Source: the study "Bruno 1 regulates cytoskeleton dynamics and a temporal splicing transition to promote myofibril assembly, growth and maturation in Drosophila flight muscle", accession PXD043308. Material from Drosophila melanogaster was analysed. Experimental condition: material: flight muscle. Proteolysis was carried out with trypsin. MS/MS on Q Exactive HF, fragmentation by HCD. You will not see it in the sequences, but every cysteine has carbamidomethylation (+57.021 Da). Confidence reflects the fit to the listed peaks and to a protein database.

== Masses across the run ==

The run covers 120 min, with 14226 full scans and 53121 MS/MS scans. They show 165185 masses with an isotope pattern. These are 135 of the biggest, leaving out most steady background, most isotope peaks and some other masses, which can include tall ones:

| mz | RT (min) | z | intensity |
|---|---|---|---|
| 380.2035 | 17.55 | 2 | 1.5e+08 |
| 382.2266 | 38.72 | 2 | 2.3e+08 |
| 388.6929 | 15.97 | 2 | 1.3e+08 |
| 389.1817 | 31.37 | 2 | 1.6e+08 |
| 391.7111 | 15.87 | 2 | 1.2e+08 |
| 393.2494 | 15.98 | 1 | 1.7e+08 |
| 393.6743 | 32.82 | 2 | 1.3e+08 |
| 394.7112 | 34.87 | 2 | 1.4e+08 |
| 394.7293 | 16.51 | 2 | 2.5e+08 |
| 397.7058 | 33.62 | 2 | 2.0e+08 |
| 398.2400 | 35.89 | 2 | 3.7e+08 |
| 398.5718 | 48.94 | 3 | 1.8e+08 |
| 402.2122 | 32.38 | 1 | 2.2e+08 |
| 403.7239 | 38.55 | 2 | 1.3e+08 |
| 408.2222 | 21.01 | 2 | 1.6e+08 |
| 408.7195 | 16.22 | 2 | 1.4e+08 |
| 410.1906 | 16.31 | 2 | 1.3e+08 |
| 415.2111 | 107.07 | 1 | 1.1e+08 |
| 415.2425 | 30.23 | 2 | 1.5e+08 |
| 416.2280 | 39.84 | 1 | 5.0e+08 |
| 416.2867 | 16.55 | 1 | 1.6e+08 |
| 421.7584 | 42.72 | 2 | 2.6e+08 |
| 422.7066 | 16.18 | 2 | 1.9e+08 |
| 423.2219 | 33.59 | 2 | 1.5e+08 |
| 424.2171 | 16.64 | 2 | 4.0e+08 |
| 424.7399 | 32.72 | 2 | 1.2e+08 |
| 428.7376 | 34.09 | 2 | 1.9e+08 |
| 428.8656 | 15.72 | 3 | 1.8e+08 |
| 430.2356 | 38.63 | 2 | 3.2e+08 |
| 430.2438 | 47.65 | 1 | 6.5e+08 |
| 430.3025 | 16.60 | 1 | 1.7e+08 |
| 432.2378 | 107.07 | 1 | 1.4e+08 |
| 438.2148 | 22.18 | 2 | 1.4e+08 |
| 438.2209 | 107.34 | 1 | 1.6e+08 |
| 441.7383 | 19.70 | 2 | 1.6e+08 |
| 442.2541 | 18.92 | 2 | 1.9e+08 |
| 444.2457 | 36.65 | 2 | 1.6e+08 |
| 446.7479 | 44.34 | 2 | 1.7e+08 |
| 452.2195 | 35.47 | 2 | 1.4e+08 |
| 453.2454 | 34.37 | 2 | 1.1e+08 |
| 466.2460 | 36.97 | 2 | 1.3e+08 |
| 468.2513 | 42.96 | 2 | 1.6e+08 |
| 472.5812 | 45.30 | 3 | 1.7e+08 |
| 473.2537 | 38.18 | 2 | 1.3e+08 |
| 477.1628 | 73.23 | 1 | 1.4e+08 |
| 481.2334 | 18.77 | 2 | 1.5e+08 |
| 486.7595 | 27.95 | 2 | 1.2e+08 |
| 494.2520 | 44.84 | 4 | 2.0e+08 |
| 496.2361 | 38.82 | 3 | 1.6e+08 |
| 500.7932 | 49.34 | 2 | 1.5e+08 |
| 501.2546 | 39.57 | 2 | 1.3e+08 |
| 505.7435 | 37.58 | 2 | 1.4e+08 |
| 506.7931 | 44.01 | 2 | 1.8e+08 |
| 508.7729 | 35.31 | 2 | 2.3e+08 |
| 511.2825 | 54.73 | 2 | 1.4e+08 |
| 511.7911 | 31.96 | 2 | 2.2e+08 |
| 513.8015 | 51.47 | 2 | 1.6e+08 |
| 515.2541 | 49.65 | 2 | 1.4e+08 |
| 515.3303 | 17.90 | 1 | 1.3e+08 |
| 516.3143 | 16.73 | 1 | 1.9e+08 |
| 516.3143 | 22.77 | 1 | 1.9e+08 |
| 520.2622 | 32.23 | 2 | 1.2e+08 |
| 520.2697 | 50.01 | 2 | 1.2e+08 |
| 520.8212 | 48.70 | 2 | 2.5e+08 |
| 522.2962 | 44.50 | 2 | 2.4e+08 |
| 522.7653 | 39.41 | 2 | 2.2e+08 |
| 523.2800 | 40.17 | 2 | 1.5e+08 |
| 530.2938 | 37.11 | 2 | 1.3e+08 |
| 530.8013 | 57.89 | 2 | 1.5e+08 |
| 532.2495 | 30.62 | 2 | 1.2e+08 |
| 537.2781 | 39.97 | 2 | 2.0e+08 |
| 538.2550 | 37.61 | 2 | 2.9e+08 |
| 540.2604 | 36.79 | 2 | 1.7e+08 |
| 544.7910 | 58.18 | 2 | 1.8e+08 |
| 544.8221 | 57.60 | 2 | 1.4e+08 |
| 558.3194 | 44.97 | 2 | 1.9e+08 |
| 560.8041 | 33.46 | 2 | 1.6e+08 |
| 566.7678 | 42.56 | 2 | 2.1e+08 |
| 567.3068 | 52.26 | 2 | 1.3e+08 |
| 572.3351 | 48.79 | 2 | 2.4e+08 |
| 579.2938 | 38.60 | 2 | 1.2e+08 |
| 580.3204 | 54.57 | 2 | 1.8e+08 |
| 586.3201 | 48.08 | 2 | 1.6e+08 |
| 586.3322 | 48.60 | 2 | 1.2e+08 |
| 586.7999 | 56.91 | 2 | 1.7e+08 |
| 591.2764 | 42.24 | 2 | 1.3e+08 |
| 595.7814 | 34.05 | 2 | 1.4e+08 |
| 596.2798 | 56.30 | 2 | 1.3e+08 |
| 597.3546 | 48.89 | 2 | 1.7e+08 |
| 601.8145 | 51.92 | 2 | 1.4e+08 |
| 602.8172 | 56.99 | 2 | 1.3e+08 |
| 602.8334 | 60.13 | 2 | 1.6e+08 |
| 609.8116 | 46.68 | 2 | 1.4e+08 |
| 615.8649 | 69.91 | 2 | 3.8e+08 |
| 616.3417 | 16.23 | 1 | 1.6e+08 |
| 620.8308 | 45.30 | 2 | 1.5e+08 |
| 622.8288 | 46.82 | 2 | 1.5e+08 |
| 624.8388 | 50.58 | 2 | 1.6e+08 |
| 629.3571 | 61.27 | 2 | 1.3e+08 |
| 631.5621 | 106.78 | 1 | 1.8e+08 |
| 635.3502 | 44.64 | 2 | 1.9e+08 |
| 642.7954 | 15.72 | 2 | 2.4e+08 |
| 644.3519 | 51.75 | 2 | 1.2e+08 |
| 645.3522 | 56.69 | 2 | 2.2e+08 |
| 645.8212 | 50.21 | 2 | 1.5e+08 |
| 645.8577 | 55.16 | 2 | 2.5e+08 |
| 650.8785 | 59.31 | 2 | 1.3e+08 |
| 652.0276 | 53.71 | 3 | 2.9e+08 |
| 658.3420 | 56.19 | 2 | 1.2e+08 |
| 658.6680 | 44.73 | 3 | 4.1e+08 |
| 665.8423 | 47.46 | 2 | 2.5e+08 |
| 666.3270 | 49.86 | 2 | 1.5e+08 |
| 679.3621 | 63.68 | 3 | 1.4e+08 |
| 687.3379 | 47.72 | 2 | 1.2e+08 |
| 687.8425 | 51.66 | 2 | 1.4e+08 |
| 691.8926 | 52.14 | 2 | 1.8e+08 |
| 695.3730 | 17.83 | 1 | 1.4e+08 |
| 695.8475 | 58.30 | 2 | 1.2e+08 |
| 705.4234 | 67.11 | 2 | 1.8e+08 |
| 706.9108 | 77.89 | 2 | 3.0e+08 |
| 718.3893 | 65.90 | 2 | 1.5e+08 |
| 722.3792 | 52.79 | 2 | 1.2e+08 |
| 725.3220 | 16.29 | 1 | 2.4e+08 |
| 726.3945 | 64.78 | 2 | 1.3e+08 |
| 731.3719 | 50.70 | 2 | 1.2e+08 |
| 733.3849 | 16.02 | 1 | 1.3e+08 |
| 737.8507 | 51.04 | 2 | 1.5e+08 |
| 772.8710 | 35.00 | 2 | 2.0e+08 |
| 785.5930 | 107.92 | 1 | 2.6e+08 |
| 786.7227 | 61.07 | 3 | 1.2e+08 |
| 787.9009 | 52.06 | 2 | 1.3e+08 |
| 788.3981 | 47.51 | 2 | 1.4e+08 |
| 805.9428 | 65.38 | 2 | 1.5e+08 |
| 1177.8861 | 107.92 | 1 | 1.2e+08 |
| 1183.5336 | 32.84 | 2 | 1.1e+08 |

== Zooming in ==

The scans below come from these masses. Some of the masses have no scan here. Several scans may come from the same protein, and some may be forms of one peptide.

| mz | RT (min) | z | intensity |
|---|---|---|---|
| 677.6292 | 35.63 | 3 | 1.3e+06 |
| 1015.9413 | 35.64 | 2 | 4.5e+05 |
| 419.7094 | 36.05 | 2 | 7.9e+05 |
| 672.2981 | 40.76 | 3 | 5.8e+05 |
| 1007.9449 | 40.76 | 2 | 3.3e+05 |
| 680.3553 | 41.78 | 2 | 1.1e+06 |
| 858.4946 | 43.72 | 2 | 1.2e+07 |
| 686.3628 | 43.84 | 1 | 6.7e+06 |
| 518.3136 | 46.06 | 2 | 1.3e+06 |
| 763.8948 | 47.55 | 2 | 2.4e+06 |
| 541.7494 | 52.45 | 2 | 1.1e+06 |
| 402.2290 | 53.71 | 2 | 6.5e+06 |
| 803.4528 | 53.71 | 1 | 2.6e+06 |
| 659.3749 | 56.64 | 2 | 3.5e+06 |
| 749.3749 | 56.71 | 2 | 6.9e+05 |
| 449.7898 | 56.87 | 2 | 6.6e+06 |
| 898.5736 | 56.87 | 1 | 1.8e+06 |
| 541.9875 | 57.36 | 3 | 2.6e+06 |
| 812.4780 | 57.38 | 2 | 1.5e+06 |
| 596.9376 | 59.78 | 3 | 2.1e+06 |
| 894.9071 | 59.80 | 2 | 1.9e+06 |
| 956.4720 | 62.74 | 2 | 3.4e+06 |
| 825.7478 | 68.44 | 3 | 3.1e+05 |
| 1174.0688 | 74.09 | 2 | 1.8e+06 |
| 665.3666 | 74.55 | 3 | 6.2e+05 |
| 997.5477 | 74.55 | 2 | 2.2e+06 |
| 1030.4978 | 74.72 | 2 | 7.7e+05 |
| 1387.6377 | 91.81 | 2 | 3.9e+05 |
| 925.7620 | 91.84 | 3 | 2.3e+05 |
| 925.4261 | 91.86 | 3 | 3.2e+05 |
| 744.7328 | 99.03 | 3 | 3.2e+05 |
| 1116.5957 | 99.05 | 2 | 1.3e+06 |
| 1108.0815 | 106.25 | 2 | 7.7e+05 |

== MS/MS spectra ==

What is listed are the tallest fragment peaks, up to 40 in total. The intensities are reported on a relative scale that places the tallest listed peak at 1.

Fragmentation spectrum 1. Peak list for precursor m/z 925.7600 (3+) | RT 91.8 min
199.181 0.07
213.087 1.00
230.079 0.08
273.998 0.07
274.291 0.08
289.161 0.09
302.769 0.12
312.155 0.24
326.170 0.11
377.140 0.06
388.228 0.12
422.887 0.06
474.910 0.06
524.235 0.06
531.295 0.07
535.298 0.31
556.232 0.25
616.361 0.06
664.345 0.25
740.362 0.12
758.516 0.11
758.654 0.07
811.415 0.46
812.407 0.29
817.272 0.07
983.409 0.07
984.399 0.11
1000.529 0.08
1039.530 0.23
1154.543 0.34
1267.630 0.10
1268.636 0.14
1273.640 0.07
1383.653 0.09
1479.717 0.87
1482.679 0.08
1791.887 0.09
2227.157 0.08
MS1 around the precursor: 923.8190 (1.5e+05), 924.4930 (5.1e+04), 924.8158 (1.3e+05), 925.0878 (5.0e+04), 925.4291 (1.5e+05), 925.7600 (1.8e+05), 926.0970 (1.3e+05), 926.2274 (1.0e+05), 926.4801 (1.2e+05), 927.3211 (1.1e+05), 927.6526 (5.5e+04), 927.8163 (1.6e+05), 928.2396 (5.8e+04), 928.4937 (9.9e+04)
First choice: DNFDSYGALPDVPDIDDLFEFVNR at M+2 (secure, 98%)
Source protein: LP01144p (Dmel\CG12003, Q8MSA5)
Marked peaks:
- internal PD, 213.087
- b(2), 230.079
- y(2), 289.161
- internal PDV, 312.155
- internal LPD, 326.170
- b(3), 377.140
- y(3), 388.228
- internal PDVPD, 524.235
- y(4), 535.298
- y(5), 664.345
- y(12)^2, 740.362
- y(6), 811.415
- b(9), 983.409
- y(8), 1039.530
- y(9), 1154.543
- y(10), 1267.630
- y(10) isotope, 1268.636
- y(12), 1479.717

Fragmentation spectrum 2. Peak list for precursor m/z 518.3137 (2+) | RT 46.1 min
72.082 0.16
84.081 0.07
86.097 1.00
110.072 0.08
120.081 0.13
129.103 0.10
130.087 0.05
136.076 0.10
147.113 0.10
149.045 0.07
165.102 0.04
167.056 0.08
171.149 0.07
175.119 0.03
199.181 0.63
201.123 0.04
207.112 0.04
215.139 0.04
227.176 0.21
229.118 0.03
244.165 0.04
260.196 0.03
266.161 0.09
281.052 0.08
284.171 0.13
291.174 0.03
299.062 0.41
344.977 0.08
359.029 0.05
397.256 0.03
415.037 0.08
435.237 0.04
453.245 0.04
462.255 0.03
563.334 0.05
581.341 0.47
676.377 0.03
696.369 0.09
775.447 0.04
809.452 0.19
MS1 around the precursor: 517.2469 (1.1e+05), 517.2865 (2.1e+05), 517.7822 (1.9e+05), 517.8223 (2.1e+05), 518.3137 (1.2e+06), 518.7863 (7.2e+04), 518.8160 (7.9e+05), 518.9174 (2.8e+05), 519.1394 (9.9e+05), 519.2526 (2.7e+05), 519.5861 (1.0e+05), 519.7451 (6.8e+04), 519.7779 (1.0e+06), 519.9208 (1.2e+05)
First choice: LIIDPSLHK (secure, 99%)
Source protein: LP01144p (Dmel\CG12003, Q8MSA5)
Marked peaks:
- imm K-NH3, 84.081
- imm L/I, 86.097
- imm H, 110.072
- y(1)-H2O, 129.103
- y(1)-NH3, 130.087
- y(1), 147.113
- a(2), 199.181
- internal SL, 201.123
- b(2), 227.176
- internal ID, 229.118
- y(2)-H2O, 266.161
- y(2), 284.171
- y(5)^2, 291.174
- y(3), 397.256
- internal PSLH, 435.237
- y(5)-H2O, 563.334
- y(5), 581.341
- y(6), 696.369
- y(7), 809.452

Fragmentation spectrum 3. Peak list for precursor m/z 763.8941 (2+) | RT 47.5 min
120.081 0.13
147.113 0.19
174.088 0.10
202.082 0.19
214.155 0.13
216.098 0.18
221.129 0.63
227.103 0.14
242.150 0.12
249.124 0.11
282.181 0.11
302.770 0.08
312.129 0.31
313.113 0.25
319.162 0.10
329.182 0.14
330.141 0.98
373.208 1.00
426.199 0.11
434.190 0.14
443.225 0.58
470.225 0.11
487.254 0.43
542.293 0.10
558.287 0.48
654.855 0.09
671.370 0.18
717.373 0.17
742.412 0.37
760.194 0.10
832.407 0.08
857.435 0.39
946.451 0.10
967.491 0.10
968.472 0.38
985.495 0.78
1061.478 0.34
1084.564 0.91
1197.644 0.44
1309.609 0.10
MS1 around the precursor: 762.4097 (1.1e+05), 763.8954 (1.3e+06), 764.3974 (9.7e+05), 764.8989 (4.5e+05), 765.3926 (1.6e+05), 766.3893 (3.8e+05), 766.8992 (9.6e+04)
First choice: NSQLVQDAIANPEK (secure, 99%)
Source protein: alpha-glucosidase (CD98hc, A0A0B4KGE4)
Marked peaks:
- y(1), 147.113
- a(2), 174.088
- b(2), 202.082
- internal QL-CO, 214.155
- internal SQ, 216.098
- internal PE, 227.103
- internal QL, 242.150
- b(3)-H2O, 312.129
- b(3)-NH3, 313.113
- internal SQL, 329.182
- b(3), 330.141
- y(3), 373.208
- b(4)-NH3, 426.199
- b(4), 443.225
- y(4)-NH3, 470.225
- y(4), 487.254
- b(5), 542.293
- y(5), 558.287
- y(6), 671.370
- y(7), 742.412
- y(8), 857.435
- y(9)-H2O, 967.491
- y(9)-NH3, 968.472
- y(9), 985.495
- y(10), 1084.564
- y(11), 1197.644

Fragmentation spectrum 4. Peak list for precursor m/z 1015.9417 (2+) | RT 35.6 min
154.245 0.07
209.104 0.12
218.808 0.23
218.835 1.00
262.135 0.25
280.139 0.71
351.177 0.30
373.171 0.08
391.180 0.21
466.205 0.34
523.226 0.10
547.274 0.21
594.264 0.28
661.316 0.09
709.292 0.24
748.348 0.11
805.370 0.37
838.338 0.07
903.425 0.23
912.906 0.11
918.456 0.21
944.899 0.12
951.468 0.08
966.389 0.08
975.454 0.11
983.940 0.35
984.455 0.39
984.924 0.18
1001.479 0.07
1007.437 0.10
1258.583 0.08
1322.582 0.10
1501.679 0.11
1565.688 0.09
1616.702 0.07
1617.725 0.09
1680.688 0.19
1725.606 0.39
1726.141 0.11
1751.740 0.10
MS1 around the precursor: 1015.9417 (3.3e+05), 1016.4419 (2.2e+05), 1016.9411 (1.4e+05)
First choice: AAHADGADEQM(ox)LGSNGVEDK (secure, 99%)
Source protein: alpha-glucosidase (CD98hc, A0A0B4KGE4)
Marked peaks:
- internal AH, 209.104
- y(2), 262.135
- b(3), 280.139
- b(4), 351.177
- y(3)-H2O, 373.171
- y(3), 391.180
- b(5), 466.205
- b(6), 523.226
- y(5), 547.274
- b(7), 594.264
- y(6), 661.316
- b(8), 709.292
- y(7), 748.348
- y(8), 805.370
- b(9), 838.338
- y(18)-CH4SO^2, 912.906
- y(9), 918.456
- y(18)^2, 944.899
- b(10), 966.389
- parent-CH4SO^2, 983.940
- parent-NH3^2, 1007.437
- y(12)-CH4SO, 1258.583
- y(12), 1322.582
- y(15)-CH4SO, 1501.679
- y(15), 1565.688
- y(16)-CH4SO, 1616.702
- y(16), 1680.688
- y(17), 1751.740

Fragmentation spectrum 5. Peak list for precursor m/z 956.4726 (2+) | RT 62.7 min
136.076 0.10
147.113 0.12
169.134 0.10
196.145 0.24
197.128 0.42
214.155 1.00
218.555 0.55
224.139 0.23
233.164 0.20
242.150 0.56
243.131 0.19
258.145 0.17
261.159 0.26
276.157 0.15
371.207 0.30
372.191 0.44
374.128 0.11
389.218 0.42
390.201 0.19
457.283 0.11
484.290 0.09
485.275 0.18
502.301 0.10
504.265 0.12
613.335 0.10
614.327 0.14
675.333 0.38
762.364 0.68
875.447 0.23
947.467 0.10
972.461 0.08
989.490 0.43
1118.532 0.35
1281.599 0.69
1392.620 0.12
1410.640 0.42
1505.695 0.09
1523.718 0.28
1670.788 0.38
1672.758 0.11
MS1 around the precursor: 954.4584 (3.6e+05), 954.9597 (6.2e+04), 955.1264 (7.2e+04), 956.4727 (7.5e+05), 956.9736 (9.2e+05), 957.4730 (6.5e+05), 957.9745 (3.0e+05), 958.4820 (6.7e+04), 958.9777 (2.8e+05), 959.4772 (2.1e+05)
First choice: QIFLEYENLSGNDIEK (secure, 99%)
Source protein: Annexin B9 (AnxB9, P22464)
Marked peaks:
- imm Y, 136.076
- y(1), 147.113
- a(2), 214.155
- b(2)-H2O, 224.139
- internal IF-CO, 233.164
- b(2), 242.150
- y(2)-H2O, 258.145
- internal IF, 261.159
- y(2), 276.157
- b(3)-H2O, 371.207
- b(3)-NH3, 372.191
- internal SGND, 374.128
- b(3), 389.218
- internal FLE, 390.201
- b(4)-H2O, 484.290
- b(4)-NH3, 485.275
- b(4), 502.301
- y(4), 504.265
- b(5)-H2O, 613.335
- y(6), 675.333
- y(7), 762.364
- y(8), 875.447
- parent-H2O^2, 947.467
- y(9)-NH3, 972.461
- y(9), 989.490
- y(10), 1118.532
- y(11), 1281.599
- y(12)-H2O, 1392.620
- y(12), 1410.640
- b(13)-H2O, 1505.695
- y(14), 1670.788

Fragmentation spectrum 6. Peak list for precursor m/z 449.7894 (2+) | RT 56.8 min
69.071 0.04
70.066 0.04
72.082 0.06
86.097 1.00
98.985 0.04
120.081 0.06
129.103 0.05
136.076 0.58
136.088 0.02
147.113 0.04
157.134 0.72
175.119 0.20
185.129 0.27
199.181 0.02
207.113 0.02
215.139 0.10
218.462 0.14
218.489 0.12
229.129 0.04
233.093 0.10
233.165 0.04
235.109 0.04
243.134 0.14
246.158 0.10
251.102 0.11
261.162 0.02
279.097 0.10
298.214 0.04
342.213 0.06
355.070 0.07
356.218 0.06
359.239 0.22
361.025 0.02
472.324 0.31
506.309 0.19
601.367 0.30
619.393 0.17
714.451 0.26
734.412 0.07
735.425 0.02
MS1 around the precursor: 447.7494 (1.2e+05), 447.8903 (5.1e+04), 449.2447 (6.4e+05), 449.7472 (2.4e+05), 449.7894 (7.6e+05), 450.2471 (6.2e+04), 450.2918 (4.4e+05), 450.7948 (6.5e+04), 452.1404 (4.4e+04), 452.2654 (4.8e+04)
First choice: AIIEILAR (secure, 99%)
Source protein: Annexin B9 (AnxB9, P22464)
Marked peaks:
- imm L/I, 86.097
- a(2), 157.134
- y(1), 175.119
- b(2), 185.129
- internal IE-CO, 215.139
- y(2)-NH3, 229.129
- internal IE, 243.134
- y(2), 246.158
- b(3), 298.214
- y(3)-NH3, 342.213
- internal IIE, 356.218
- y(3), 359.239
- y(4), 472.324
- y(5), 601.367
- y(6), 714.451

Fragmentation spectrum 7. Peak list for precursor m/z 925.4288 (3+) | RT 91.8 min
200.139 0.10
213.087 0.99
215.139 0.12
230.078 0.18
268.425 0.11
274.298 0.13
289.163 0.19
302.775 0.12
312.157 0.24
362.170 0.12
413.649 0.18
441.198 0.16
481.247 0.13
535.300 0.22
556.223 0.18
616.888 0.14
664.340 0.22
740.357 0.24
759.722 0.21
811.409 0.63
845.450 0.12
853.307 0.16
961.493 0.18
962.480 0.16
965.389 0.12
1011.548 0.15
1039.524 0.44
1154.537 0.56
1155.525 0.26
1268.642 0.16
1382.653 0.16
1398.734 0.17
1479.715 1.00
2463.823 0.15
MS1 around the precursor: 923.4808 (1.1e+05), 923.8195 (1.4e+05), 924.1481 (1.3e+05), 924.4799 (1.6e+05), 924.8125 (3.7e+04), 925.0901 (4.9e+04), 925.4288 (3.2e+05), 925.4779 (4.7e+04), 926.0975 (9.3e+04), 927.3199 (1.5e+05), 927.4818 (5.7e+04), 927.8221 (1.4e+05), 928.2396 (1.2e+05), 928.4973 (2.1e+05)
First choice: DNFDSYGALPDVPDIDDLFEFVNR at M+1 (probable, 90%)
Source protein: LP01144p (Dmel\CG12003, Q8MSA5)
Marked peaks:
- internal PD, 213.087
- b(2), 230.078
- y(2), 289.163
- internal PDV, 312.157
- internal PDID, 441.198
- y(4), 535.300
- internal PDIDD, 556.223
- y(5), 664.340
- y(12)^2, 740.357
- y(6), 811.409
- b(8)-NH3, 853.307
- b(9)-H2O, 965.389
- y(8), 1039.524
- y(9), 1154.537
- y(11), 1382.653
- y(12), 1479.715

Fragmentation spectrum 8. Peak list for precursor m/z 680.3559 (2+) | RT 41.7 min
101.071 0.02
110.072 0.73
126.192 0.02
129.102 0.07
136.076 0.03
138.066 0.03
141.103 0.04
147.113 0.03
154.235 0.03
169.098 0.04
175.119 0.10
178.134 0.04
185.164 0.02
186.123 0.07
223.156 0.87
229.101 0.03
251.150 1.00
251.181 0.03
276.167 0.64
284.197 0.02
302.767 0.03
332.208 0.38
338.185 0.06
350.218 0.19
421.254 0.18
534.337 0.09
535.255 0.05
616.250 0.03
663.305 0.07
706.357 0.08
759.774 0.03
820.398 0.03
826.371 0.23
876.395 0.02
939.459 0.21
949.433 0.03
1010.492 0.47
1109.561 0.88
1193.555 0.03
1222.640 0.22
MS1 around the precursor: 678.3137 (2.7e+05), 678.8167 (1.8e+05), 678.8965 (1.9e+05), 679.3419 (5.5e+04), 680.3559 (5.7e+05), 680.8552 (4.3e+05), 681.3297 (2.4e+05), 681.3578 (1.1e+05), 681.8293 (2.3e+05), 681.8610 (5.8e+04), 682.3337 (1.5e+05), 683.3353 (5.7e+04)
First choice: HLVALYQGSDTR (secure, 99%)
Source protein: alpha-glucosidase (CD98hc, A0A0B4KGE4)
Marked peaks:
- imm Q, 101.071
- imm H, 110.072
- imm Y, 136.076
- y(1), 175.119
- a(2), 223.156
- b(2), 251.150
- y(2), 276.167
- internal LVA, 284.197
- b(3)-H2O, 332.208
- b(3), 350.218
- b(4), 421.254
- b(5), 534.337
- y(5), 535.255
- y(6), 663.305
- y(7), 826.371
- y(8), 939.459
- y(9), 1010.492
- y(10), 1109.561
- y(11), 1222.640
Likely co-fragmented peptide: APMIENPNYQGK/2 at m/z 681.33, with y(1) 147.113, b(2) 169.098, y(6) 706.357, y(7) 820.398, y(8) 949.433, y(10) 1193.555

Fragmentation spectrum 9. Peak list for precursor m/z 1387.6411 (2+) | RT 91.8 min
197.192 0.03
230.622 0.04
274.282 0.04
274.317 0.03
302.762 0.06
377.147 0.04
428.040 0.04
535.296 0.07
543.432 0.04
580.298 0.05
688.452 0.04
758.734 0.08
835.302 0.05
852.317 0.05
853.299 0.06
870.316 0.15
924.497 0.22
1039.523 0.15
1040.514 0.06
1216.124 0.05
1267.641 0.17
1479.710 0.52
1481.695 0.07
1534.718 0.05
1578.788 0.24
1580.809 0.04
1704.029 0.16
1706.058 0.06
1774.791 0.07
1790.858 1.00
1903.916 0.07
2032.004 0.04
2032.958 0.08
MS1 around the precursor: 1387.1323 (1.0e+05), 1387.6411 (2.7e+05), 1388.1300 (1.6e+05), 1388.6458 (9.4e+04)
First choice: DNFDSYGALPDVPDIDDLFEFVNR at M+1 (probable, 90%)
Source protein: LP01144p (Dmel\CG12003, Q8MSA5)
Marked peaks:
- b(3), 377.147
- y(4), 535.296
- b(8)-H2O, 852.317
- b(8)-NH3, 853.299
- b(8), 870.316
- y(7), 924.497
- y(8), 1039.523
- y(10), 1267.641
- y(12), 1479.710
- y(13), 1578.788
- y(15), 1790.858
- y(16), 1903.916
- y(18), 2032.004

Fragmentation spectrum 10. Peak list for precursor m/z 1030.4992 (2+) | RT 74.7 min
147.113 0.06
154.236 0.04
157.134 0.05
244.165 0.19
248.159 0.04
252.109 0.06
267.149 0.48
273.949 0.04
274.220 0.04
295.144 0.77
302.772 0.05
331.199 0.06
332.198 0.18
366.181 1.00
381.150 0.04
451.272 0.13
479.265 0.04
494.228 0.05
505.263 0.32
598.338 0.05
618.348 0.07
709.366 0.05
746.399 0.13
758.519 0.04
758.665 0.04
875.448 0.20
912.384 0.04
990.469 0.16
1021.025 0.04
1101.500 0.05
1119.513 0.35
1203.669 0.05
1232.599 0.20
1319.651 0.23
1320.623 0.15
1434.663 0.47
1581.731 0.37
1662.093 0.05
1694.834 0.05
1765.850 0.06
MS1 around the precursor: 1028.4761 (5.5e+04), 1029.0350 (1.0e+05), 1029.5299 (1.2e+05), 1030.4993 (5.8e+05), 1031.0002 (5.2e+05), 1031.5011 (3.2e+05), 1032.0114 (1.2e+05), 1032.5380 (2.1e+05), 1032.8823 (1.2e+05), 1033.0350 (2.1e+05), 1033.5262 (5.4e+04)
First choice: FFALFDSLEDEQISSSPK (secure, 99%)
Source protein: alpha-glucosidase (CD98hc, A0A0B4KGE4)
Marked peaks:
- y(1), 147.113
- y(2), 244.165
- a(2), 267.149
- b(2), 295.144
- y(3), 331.199
- internal FAL, 332.198
- b(3), 366.181
- a(4), 451.272
- b(4), 479.265
- y(5), 505.263
- y(6), 618.348
- y(7), 746.399
- y(8), 875.448
- y(9), 990.469
- y(10)-H2O, 1101.500
- y(10), 1119.513
- y(11), 1232.599
- y(13), 1434.663
- y(14), 1581.731
- y(16), 1765.850

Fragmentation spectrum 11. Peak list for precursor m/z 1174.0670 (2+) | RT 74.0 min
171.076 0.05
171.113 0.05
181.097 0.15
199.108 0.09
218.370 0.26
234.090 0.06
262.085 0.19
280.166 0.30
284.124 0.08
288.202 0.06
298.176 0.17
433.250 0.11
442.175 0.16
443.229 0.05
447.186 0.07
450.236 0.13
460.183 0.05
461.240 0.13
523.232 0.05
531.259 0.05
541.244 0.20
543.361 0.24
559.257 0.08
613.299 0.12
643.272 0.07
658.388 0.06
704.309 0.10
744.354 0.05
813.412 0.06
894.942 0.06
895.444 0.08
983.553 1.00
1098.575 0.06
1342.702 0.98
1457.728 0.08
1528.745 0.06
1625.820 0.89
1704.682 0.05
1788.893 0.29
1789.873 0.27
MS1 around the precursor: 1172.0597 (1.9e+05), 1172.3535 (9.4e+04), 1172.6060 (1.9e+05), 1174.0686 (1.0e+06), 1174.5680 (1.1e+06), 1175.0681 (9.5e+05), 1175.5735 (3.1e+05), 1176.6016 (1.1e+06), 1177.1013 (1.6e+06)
First choice: CTPTVYPADPFDPVEDAAILR (secure, 99%)
Source protein: Annexin B9 (AnxB9, P22464)
Marked peaks:
- internal TP-CO, 171.113
- internal TP-H2O, 181.097
- internal TP, 199.108
- a(2), 234.090
- b(2), 262.085
- internal PTV-H2O, 280.166
- internal PAD, 284.124
- y(2), 288.202
- internal PTV, 298.176
- b(4)-H2O, 442.175
- internal YPAD, 447.186
- b(4), 460.183
- internal PTVY, 461.240
- a(5), 531.259
- b(5)-H2O, 541.244
- y(5), 543.361
- b(5), 559.257
- internal PADPFD, 643.272
- y(6), 658.388
- b(6)-H2O, 704.309
- y(15)^2, 813.412
- y(16)^2, 894.942
- y(16)^2 isotope, 895.444
- y(9), 983.553
- y(10), 1098.575
- y(12), 1342.702
- y(13), 1457.728
- y(15), 1625.820
- y(16), 1788.893

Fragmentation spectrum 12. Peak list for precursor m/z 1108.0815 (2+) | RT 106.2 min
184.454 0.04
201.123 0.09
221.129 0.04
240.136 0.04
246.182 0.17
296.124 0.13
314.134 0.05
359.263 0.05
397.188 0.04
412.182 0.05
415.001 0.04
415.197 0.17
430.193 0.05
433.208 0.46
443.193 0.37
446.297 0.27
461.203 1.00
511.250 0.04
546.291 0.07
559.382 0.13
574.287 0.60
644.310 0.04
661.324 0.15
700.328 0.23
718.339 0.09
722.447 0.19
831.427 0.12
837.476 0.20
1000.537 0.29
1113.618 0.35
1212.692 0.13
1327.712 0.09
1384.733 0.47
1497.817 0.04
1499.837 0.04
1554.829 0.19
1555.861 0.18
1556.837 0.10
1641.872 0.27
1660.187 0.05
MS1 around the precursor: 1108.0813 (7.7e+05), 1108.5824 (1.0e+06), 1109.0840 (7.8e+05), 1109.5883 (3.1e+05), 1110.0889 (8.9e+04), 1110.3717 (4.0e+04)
First choice: (pyro)-QTTFLSGLGDVLYDYLSIVK (secure, 99%)
Source protein: alpha-glucosidase (CD98hc, A0A0B4KGE4)
Marked peaks:
- internal LS, 201.123
- y(2), 246.182
- b(3)-H2O, 296.124
- b(3), 314.134
- y(3), 359.263
- a(4), 433.208
- b(4)-H2O, 443.193
- y(4), 446.297
- b(4), 461.203
- a(5), 546.291
- y(5), 559.382
- b(5), 574.287
- b(6), 661.324
- b(7)-H2O, 700.328
- b(7), 718.339
- y(6), 722.447
- b(8), 831.427
- y(7), 837.476
- y(8), 1000.537
- y(9), 1113.618
- y(10), 1212.692
- y(11), 1327.712
- y(12), 1384.733
- y(13), 1497.817
- y(14), 1554.829
- y(15), 1641.872

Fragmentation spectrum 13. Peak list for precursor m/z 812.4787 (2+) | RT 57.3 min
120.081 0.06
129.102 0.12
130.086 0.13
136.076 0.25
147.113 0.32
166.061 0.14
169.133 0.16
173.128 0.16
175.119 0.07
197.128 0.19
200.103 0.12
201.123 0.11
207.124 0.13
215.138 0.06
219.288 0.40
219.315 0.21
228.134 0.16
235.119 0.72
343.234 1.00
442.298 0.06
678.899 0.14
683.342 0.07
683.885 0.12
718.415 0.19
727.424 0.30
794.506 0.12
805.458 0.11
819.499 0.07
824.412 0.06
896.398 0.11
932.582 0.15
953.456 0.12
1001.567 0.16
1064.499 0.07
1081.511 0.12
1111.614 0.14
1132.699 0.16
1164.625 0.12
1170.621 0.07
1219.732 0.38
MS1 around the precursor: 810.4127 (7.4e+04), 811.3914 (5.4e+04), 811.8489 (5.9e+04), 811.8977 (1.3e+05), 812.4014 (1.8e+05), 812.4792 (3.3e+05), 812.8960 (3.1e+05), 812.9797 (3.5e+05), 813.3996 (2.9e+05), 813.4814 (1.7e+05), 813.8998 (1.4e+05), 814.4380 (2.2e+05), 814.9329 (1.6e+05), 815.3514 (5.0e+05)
First choice: VAPHSSIILTYVPVK (secure, 99%)
Source protein: alpha-glucosidase (CD98hc, A0A0B4KGE4)
Marked peaks:
- y(1)-H2O, 129.102
- y(1)-NH3, 130.086
- imm Y, 136.076
- y(1), 147.113
- internal VP-CO, 169.133
- internal SI-CO, 173.128
- internal VP, 197.128
- internal SI, 201.123
- internal PH-CO, 207.124
- internal LT, 215.138
- internal PH, 235.119
- y(3), 343.234
- y(4), 442.298
- y(12)^2, 678.899
- y(13)-H2O^2, 718.415
- y(13)^2, 727.424
- b(8), 805.458
- y(7), 819.499
- y(8), 932.582
- y(10), 1132.699
- y(11), 1219.732

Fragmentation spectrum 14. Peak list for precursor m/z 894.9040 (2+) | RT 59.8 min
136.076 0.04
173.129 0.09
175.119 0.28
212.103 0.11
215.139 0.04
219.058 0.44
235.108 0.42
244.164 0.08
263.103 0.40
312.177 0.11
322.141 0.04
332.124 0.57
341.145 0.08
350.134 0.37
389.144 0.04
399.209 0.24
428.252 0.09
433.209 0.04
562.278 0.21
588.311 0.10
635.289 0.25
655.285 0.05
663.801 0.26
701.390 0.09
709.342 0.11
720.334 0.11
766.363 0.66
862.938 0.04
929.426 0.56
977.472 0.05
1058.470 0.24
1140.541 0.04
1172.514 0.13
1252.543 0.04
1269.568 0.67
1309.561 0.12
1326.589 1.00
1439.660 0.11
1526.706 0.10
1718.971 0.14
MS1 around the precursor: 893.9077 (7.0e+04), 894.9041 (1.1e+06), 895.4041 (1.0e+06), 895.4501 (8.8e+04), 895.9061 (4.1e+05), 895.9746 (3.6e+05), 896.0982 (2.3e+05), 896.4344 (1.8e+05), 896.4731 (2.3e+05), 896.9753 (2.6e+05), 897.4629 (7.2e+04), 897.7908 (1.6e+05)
First choice: DFSLGPNEYGFYSHR (secure, 99%)
Source protein: alpha-glucosidase (CD98hc, A0A0B4KGE4)
Marked peaks:
- imm Y, 136.076
- y(1), 175.119
- internal PN, 212.103
- a(2), 235.108
- b(2), 263.103
- y(2), 312.177
- a(3), 322.141
- b(3)-H2O, 332.124
- internal PNE, 341.145
- b(3), 350.134
- y(3), 399.209
- y(4), 562.278
- y(10)^2, 635.289
- y(11)-NH3^2, 655.285
- y(11)^2, 663.801
- y(5), 709.342
- y(12)^2, 720.334
- y(6), 766.363
- y(7), 929.426
- y(8), 1058.470
- y(9), 1172.514
- y(10)-NH3, 1252.543
- y(10), 1269.568
- y(11)-NH3, 1309.561
- y(11), 1326.589
- y(12), 1439.660
- y(13), 1526.706
Likely co-fragmented peptide: EAFNNAYM(ox)ELGGLGER/2 at m/z 893.91, with y(6) 588.311, y(7) 701.390, y(9) 977.472, y(10) 1140.541

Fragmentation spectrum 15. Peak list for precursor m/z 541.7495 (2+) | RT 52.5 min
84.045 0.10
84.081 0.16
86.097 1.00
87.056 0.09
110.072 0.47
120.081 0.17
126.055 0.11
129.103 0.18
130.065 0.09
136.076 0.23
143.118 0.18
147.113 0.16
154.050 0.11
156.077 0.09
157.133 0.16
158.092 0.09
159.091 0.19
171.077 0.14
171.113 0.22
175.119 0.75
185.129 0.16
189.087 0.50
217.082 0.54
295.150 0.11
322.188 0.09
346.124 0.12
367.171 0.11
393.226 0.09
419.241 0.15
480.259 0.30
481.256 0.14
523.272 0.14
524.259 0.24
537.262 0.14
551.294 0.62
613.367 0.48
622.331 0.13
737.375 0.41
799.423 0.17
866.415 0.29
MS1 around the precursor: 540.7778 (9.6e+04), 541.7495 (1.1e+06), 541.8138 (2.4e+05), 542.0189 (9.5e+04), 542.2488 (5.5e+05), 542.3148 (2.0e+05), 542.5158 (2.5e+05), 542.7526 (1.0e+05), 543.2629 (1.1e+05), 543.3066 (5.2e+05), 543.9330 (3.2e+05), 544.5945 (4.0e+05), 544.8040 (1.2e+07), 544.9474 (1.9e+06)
First choice: SEEWASAFR (secure, 99%)
Source protein: LP01144p (Dmel\CG12003, Q8MSA5)
Marked peaks:
- imm E-H2O, 84.045
- imm F, 120.081
- y(1)-NH3, 158.092
- imm W, 159.091
- y(1), 175.119
- a(2), 189.087
- b(2), 217.082
- y(2), 322.188
- b(3), 346.124
- y(3), 393.226
- y(4), 480.259
- y(5), 551.294
- y(6), 737.375
- y(7), 866.415

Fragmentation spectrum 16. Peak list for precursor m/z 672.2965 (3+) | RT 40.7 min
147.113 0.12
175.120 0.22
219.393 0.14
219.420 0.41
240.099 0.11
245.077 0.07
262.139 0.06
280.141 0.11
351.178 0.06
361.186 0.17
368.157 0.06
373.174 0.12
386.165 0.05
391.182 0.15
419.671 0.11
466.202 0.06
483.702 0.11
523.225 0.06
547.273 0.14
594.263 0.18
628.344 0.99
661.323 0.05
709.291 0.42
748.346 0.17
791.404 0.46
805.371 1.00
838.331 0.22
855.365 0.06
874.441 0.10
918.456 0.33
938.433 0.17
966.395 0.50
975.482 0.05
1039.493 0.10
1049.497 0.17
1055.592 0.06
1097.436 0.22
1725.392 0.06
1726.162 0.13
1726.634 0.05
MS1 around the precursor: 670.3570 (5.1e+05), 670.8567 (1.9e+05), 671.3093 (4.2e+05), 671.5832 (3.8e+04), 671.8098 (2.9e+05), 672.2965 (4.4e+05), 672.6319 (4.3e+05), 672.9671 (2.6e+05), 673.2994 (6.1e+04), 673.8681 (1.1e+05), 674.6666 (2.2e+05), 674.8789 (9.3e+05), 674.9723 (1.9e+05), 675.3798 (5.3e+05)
Compared with scan 4, this peptide measures about 16.00 Da lighter. The peaks in common include scan 4's b(10), y(2), y(3), y(5), y(6), y(7), y(8) and y(9).
First choice: AAHADGADEQMLGSNGVEDK (secure, 99%)
Source protein: alpha-glucosidase (CD98hc, A0A0B4KGE4)
Marked peaks:
- y(1), 147.113
- internal DE, 245.077
- y(2), 262.139
- b(3), 280.141
- b(4), 351.178
- y(3)-H2O, 373.174
- y(3), 391.182
- b(9)^2, 419.671
- b(5), 466.202
- b(10)^2, 483.702
- b(6), 523.225
- y(5), 547.273
- b(7), 594.263
- y(6), 661.323
- b(8), 709.291
- y(7), 748.346
- y(8), 805.371
- b(9), 838.331
- y(9), 918.456
- b(10), 966.395
- y(10), 1049.497
- b(11), 1097.436

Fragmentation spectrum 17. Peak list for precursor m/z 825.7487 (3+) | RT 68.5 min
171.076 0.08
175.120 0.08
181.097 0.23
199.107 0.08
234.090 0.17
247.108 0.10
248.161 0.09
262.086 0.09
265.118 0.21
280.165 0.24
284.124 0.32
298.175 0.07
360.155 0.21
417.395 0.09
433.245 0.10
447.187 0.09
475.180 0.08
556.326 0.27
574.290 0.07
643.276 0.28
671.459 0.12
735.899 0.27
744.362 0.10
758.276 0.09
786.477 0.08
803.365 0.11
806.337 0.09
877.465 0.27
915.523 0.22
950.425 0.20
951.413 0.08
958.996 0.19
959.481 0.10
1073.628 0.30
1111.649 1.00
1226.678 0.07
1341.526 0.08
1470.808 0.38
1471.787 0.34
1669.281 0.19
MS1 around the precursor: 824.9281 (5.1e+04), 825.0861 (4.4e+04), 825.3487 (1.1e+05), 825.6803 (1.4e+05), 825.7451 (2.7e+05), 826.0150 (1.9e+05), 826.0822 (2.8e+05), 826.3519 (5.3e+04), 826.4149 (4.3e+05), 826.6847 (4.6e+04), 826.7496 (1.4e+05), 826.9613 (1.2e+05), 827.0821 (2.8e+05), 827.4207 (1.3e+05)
Compared with scan 11, this peptide measures about 128.10 Da heavier. Shared peaks include that scan's b(2). Shifted by that mass: that scan's y(5) to 671.459 (y(6) here), y(6) to 786.477 (y(7) here), y(9) to 1111.649 (y(10) here), y(10) to 1226.678 (y(11) here), y(12) to 1470.808 (y(13) here).
First choice: CTPTVYPADPFDPVEDAAILRK (probable, 90%)
Source protein: Annexin B9 (AnxB9, P22464)
Marked peaks:
- internal TP-H2O, 181.097
- internal TP, 199.107
- a(2), 234.090
- b(2), 262.086
- internal PTV-H2O, 280.165
- internal PAD, 284.124
- internal PTV, 298.175
- internal DPF, 360.155
- internal YPAD, 447.187
- y(10)^2, 556.326
- internal PADPFD, 643.276
- y(6), 671.459
- y(13)^2, 735.899
- y(7), 786.477
- y(16)^2, 877.465
- y(8), 915.523
- y(17)^2, 958.996
- y(10), 1111.649
- y(11), 1226.678
- y(13), 1470.808

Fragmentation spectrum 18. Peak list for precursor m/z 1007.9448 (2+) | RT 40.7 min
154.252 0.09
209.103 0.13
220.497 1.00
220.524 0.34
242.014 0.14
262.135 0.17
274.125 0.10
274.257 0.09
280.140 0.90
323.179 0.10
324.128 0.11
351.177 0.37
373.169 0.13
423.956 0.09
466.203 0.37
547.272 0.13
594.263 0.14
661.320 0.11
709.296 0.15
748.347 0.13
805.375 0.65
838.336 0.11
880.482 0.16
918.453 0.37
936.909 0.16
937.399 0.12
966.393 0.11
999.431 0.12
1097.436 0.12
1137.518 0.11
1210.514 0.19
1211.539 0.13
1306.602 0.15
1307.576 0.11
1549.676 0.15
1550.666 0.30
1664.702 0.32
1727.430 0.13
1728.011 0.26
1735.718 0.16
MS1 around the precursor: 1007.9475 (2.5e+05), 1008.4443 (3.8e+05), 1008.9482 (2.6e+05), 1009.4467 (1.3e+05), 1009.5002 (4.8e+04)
Same neutral mass as scan 16, in a different charge state and at about the same time. Shared peaks include scan 16's b(10), b(11), y(2), y(5), y(6), y(7), y(8) and y(9).
First choice: AAHADGADEQMLGSNGVEDK (secure, 99%)
Source protein: alpha-glucosidase (CD98hc, A0A0B4KGE4)
Marked peaks:
- internal AH, 209.103
- y(2), 262.135
- b(3), 280.140
- internal HAD, 324.128
- b(4), 351.177
- y(3)-H2O, 373.169
- b(5), 466.203
- y(5), 547.272
- b(7), 594.263
- y(6), 661.320
- b(8), 709.296
- y(7), 748.347
- y(8), 805.375
- b(9), 838.336
- y(9), 918.453
- y(18)^2, 936.909
- b(10), 966.393
- parent-NH3^2, 999.431
- b(11), 1097.436
- b(12), 1210.514
- y(12), 1306.602
- y(15), 1549.676
- y(16), 1664.702
- y(17), 1735.718

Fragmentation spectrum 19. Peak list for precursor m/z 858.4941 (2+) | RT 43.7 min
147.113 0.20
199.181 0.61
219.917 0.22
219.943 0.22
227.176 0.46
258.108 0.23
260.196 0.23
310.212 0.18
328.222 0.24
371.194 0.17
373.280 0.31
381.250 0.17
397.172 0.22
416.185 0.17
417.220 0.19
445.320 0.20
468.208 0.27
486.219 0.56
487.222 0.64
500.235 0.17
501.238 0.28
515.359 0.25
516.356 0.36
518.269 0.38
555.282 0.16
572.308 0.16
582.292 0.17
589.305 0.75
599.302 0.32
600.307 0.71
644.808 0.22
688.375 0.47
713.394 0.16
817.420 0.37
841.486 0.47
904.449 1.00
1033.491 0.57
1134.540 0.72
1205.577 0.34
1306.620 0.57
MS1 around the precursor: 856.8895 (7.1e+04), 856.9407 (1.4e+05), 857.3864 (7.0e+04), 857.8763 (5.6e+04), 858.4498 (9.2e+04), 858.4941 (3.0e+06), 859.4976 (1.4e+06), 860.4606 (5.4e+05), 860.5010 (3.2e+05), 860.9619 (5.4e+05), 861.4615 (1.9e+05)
First choice: no peptide assigned

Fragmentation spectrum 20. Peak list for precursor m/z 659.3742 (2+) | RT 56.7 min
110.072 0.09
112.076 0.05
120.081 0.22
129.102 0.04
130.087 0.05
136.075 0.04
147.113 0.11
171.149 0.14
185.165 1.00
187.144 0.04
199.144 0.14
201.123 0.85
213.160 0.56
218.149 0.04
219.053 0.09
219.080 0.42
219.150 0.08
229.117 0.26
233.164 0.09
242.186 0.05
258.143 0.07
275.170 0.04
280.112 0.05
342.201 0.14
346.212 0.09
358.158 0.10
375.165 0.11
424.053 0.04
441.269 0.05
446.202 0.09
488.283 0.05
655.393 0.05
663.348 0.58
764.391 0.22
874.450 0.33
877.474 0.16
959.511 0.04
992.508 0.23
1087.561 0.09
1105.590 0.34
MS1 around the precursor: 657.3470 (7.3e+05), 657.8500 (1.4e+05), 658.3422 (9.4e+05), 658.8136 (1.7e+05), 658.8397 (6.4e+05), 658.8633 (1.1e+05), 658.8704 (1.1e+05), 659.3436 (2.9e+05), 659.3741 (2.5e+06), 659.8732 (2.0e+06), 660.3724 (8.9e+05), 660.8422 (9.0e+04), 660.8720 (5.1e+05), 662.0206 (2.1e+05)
First choice: VILDLTPNYAAK (secure, 99%)
Source protein: alpha-glucosidase (CD98hc, A0A0B4KGE4)
Marked peaks:
- y(1)-H2O, 129.102
- y(1)-NH3, 130.087
- imm Y, 136.075
- y(1), 147.113
- a(2), 185.165
- y(2)-NH3, 201.123
- b(2), 213.160
- y(2), 218.149
- internal LD, 229.117
- internal ILD, 342.201
- internal PNY, 375.165
- b(4), 441.269
- internal PNYA, 446.202
- b(6), 655.393
- y(6), 663.348
- y(7), 764.391
- y(8), 877.474
- y(9), 992.508
- y(10), 1105.590

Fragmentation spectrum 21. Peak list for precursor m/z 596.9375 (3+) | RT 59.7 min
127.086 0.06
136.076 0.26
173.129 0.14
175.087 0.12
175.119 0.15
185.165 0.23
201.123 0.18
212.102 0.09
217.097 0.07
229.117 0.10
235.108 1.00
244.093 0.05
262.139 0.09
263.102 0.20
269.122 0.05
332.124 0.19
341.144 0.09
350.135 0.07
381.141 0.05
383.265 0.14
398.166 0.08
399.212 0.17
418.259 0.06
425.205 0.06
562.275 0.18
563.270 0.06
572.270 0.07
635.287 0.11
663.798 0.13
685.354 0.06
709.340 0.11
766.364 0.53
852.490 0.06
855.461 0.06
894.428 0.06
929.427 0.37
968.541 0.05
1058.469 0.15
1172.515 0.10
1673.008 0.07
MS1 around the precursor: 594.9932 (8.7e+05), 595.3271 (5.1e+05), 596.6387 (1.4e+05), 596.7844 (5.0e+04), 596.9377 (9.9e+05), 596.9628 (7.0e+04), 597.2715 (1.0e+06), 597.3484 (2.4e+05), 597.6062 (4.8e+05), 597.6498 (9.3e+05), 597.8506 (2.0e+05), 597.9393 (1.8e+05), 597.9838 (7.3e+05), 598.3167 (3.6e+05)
Same neutral mass as scan 14, at another charge and at about the same time. The peaks in common include scan 14's y(4), y(5), y(6), y(7), y(8), y(9), y(10)^2 and y(11)^2.
First choice: DFSLGPNEYGFYSHR (secure, 99%)
Source protein: alpha-glucosidase (CD98hc, A0A0B4KGE4)
Marked peaks:
- imm Y, 136.076
- internal SL-CO, 173.129
- y(1), 175.119
- internal SL, 201.123
- internal PN, 212.102
- a(2), 235.108
- internal NE, 244.093
- b(2), 263.102
- internal GPN, 269.122
- b(3)-H2O, 332.124
- internal PNE, 341.144
- b(3), 350.135
- internal GPNE, 398.166
- y(3), 399.212
- y(4), 562.275
- y(10)^2, 635.287
- y(11)^2, 663.798
- y(5), 709.340
- y(6), 766.364
- y(7), 929.427
- y(8), 1058.469
- y(9), 1172.515
Likely co-fragmented peptide: LVENTEHLAVIFYDK/3 at m/z 597.65, with y(2) 262.139, y(3) 425.205, y(4) 572.270, y(5) 685.354, y(7) 855.461, y(8) 968.541

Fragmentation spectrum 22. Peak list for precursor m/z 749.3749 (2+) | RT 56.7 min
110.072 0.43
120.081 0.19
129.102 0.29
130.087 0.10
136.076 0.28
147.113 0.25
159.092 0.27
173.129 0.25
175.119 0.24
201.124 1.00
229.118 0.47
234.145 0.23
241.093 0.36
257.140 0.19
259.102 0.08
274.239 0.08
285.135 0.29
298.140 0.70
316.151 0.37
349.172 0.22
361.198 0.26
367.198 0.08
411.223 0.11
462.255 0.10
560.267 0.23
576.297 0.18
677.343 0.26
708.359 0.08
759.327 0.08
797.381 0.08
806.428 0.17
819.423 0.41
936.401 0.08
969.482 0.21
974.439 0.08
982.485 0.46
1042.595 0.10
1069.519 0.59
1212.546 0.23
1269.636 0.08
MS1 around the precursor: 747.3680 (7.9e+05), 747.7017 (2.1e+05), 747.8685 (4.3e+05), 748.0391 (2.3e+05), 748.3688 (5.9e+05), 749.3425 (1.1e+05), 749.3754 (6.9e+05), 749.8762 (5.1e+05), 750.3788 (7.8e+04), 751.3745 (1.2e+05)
First choice: DLSLSYAATNIDSK (secure, 99%)
Source protein: LP01144p (Dmel\CG12003, Q8MSA5)
Marked peaks:
- y(1)-H2O, 129.102
- y(1)-NH3, 130.087
- imm Y, 136.076
- y(1), 147.113
- a(2), 201.124
- b(2), 229.118
- y(2), 234.145
- b(3)-H2O, 298.140
- b(3), 316.151
- y(3), 349.172
- b(4)-H2O, 411.223
- y(4), 462.255
- y(5), 576.297
- y(6), 677.343
- y(8), 819.423
- y(9), 982.485
- y(10), 1069.519
- y(12), 1269.636

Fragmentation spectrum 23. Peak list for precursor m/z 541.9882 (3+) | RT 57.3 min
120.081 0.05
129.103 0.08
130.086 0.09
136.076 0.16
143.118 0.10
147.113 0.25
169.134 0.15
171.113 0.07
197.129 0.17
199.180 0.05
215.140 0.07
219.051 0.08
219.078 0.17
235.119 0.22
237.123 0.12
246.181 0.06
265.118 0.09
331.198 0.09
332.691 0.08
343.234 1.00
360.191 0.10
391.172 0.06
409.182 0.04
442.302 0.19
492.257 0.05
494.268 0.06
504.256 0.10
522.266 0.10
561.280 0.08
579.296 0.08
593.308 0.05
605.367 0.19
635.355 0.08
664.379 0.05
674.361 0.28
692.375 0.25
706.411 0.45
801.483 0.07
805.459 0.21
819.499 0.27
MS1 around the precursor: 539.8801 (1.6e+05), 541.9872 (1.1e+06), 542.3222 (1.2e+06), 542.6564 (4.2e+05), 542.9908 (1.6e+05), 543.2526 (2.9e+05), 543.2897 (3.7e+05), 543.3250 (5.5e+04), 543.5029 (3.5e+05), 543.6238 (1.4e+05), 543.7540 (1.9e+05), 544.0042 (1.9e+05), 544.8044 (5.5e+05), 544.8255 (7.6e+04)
The same neutral mass as scan 13, in a different charge state and at about the same time. Shared peaks include scan 13's b(8), y(1), y(3), y(4) and y(7).
First choice: VAPHSSIILTYVPVK (secure, 99%)
Source protein: alpha-glucosidase (CD98hc, A0A0B4KGE4)
Marked peaks:
- y(1)-H2O, 129.103
- y(1)-NH3, 130.086
- imm Y, 136.076
- a(2), 143.118
- y(1), 147.113
- internal VP-CO, 169.134
- b(2), 171.113
- internal VP, 197.129
- internal LT, 215.140
- internal PH, 235.119
- internal TY-CO, 237.123
- y(2), 246.181
- internal TY, 265.118
- y(3), 343.234
- internal YVP, 360.191
- internal PHSS, 409.182
- y(4), 442.302
- b(5), 492.257
- internal PHSSI, 522.266
- b(6)-H2O, 561.280
- b(6), 579.296
- y(5), 605.367
- internal PHSSII, 635.355
- a(7), 664.379
- b(7)-H2O, 674.361
- b(7), 692.375
- y(6), 706.411
- y(7)-H2O, 801.483
- b(8), 805.459
- y(7), 819.499

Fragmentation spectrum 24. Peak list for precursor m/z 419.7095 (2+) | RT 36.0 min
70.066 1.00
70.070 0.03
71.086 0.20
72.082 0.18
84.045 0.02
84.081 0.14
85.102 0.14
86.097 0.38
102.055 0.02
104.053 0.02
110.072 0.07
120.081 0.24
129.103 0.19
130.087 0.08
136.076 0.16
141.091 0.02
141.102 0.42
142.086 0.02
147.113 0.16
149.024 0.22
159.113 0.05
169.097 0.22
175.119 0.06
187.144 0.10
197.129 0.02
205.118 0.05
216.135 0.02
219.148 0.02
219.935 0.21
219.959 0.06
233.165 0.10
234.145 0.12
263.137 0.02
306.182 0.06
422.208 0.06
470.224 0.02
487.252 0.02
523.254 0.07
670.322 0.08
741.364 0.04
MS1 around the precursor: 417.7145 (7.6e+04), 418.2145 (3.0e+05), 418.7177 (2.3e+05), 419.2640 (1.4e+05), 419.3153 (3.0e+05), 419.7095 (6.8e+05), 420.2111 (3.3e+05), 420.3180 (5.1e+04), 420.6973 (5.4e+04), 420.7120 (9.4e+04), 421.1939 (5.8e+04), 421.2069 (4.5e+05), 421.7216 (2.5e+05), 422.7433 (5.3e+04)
First choice: PAFTGMSK (secure, 99%)
Source protein: alpha-glucosidase (CD98hc, A0A0B4KGE4)
Marked peaks:
- imm P, 70.066
- imm K-NH3, 84.081
- imm M, 104.053
- imm F, 120.081
- y(1)-H2O, 129.103
- y(1)-NH3, 130.087
- a(2), 141.102
- y(1), 147.113
- b(2), 169.097
- y(2)-H2O, 216.135
- y(2), 234.145
- y(4), 422.208
- y(5), 523.254
- y(6), 670.322
- y(7), 741.364

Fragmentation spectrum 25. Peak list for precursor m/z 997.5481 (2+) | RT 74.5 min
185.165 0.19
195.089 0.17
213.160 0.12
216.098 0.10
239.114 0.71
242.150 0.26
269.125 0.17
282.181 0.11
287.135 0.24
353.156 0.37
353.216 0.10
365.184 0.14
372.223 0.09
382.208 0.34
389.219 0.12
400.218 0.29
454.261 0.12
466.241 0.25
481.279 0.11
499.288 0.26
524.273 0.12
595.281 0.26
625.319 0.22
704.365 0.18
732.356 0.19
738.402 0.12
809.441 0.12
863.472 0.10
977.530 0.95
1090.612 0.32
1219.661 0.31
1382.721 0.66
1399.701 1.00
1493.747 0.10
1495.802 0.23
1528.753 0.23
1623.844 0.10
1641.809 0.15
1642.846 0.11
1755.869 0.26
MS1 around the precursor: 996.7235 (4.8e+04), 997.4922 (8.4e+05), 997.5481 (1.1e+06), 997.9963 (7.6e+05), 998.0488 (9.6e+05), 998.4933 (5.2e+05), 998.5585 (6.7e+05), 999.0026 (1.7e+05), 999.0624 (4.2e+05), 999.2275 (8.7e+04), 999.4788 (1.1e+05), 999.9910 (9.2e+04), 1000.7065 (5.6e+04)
First choice: LVSAGAIYELPAALTYDVK (secure, 99%)
Source protein: alpha-glucosidase (CD98hc, A0A0B4KGE4)
Marked peaks:
- a(2), 185.165
- b(2), 213.160
- internal SAG, 216.098
- internal GAI, 242.150
- b(3)-H2O, 282.181
- internal SAGA, 287.135
- b(4)-H2O, 353.216
- b(6)-H2O, 481.279
- b(6), 499.288
- y(4), 524.273
- y(5), 625.319
- y(6), 738.402
- y(7), 809.441
- y(9), 977.530
- y(10), 1090.612
- y(11), 1219.661
- y(12), 1382.721
- y(13), 1495.802

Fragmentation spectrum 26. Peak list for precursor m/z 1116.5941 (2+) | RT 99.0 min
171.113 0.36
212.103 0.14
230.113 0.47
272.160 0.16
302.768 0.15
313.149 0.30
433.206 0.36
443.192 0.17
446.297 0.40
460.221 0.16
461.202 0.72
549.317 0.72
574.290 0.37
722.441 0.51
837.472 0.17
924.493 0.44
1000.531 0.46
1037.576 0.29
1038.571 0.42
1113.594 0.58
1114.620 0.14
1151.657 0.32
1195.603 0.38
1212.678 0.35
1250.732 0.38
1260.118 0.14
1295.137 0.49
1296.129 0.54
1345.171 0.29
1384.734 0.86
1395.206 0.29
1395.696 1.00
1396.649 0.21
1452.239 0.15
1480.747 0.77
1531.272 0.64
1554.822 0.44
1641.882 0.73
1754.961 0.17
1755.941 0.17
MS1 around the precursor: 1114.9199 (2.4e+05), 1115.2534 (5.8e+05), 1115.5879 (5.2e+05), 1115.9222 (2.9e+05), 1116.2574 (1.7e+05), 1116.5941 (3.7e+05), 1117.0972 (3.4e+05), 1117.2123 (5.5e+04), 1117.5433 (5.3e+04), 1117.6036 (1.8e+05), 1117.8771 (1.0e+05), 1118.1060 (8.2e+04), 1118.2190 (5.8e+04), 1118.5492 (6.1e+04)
Compared with scan 12, this peptide measures about 17.03 Da heavier. Shared peaks include scan 12's y(4), y(6), y(7), y(8), y(10), y(12), y(14) and y(15).
First choice: QTTFLSGLGDVLYDYLSIVK (secure, 99%)
Source protein: alpha-glucosidase (CD98hc, A0A0B4KGE4)
Marked peaks:
- internal GL, 171.113
- b(2)-H2O, 212.103
- b(2), 230.113
- b(3)-H2O, 313.149
- y(4), 446.297
- b(4)-H2O, 460.221
- b(4)-NH3, 461.202
- b(5)-NH3, 574.290
- y(6), 722.441
- y(7), 837.472
- y(8), 1000.531
- y(10), 1212.678
- y(12), 1384.734
- b(13), 1395.696
- y(14), 1554.822
- y(15), 1641.882
- y(16), 1754.961

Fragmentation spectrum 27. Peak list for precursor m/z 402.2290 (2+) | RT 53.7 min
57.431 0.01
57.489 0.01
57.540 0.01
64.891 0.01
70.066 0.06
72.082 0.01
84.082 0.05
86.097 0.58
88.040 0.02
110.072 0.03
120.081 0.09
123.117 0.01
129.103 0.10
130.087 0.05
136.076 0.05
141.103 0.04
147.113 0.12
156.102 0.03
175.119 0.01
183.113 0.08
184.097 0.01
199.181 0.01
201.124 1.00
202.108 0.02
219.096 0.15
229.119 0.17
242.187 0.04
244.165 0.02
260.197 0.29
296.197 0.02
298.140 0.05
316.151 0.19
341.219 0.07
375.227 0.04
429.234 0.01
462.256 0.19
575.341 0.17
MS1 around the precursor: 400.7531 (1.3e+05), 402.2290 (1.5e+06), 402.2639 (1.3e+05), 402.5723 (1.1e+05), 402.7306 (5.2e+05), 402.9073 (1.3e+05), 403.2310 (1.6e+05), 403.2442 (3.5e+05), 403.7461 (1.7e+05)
First choice: DLISDLK (secure, 98%)
Source protein: Annexin B9 (AnxB9, P22464)
Marked peaks:
- imm K-NH3, 84.082
- imm L/I, 86.097
- a(1), 88.040
- y(1)-H2O, 129.103
- y(1)-NH3, 130.087
- y(1), 147.113
- a(2), 201.124
- b(2), 229.119
- y(2)-H2O, 242.187
- y(2), 260.197
- internal ISD-H2O, 298.140
- internal ISD, 316.151
- y(3), 375.227
- b(4), 429.234
- y(4), 462.256
- y(5), 575.341

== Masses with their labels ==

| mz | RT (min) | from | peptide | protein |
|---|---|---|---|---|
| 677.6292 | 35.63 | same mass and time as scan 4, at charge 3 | AAHADGADEQM(ox)LGSNGVEDK | CD98hc |
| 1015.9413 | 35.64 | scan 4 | AAHADGADEQM(ox)LGSNGVEDK | CD98hc |
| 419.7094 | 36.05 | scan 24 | PAFTGMSK | CD98hc |
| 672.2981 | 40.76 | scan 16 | AAHADGADEQMLGSNGVEDK | CD98hc |
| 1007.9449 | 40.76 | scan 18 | AAHADGADEQMLGSNGVEDK | CD98hc |
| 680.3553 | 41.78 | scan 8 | HLVALYQGSDTR | CD98hc |
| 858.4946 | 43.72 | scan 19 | unlabelled | - |
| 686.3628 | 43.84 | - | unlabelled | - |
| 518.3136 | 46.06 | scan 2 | LIIDPSLHK | LP01144p (Q8MSA5) |
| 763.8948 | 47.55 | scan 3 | NSQLVQDAIANPEK | CD98hc |
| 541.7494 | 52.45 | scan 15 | SEEWASAFR | LP01144p (Q8MSA5) |
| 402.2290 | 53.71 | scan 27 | DLISDLK | AnxB9 |
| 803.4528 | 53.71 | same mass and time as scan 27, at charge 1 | DLISDLK | AnxB9 |
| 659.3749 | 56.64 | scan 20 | VILDLTPNYAAK | CD98hc |
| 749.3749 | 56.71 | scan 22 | DLSLSYAATNIDSK | LP01144p (Q8MSA5) |
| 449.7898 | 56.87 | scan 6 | AIIEILAR | AnxB9 |
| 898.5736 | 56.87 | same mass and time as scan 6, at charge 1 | AIIEILAR | AnxB9 |
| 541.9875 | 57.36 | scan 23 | VAPHSSIILTYVPVK | CD98hc |
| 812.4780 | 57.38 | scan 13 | VAPHSSIILTYVPVK | CD98hc |
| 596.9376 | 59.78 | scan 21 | DFSLGPNEYGFYSHR | CD98hc |
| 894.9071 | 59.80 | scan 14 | DFSLGPNEYGFYSHR | CD98hc |
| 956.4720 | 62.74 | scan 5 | QIFLEYENLSGNDIEK | AnxB9 |
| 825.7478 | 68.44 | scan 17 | CTPTVYPADPFDPVEDAAILRK | AnxB9 |
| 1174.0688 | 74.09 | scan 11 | CTPTVYPADPFDPVEDAAILR | AnxB9 |
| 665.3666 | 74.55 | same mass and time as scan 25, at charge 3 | LVSAGAIYELPAALTYDVK | CD98hc |
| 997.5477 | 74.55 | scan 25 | LVSAGAIYELPAALTYDVK | CD98hc |
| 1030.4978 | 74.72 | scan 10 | FFALFDSLEDEQISSSPK | CD98hc |
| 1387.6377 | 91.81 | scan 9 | DNFDSYGALPDVPDIDDLFEFVNR at M+1 | LP01144p (Q8MSA5) |
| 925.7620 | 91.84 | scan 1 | DNFDSYGALPDVPDIDDLFEFVNR at M+2 | LP01144p (Q8MSA5) |
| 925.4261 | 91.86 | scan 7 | DNFDSYGALPDVPDIDDLFEFVNR at M+1 | LP01144p (Q8MSA5) |
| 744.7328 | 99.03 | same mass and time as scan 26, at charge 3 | QTTFLSGLGDVLYDYLSIVK | CD98hc |
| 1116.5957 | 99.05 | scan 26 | QTTFLSGLGDVLYDYLSIVK | CD98hc |
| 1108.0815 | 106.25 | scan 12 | (pyro)-QTTFLSGLGDVLYDYLSIVK | CD98hc |

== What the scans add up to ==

- Scans 1, 2, 7, 9, 15 and 22: 4 peptides of LP01144p (Dmel\CG12003, Q8MSA5). These scans cover residues 47-60 and 102-143 of its 456 residues.
- Scans 3, 4, 8, 10, 12, 13, 14, 16, 18, 20, 21, 23, 24, 25 and 26: 10 peptides of alpha-glucosidase (CD98hc, A0A0B4KGE4). These scans cover residues 71-90, 122-129, 207-225, 235-272, 351-403 and 613-627 of its 629 residues.
- Scans 5, 6, 11, 17 and 27: 5 peptides of Annexin B9 (AnxB9, P22464). These scans cover residues 11-32, 43-50, 70-76 and 214-229 of its 324 residues.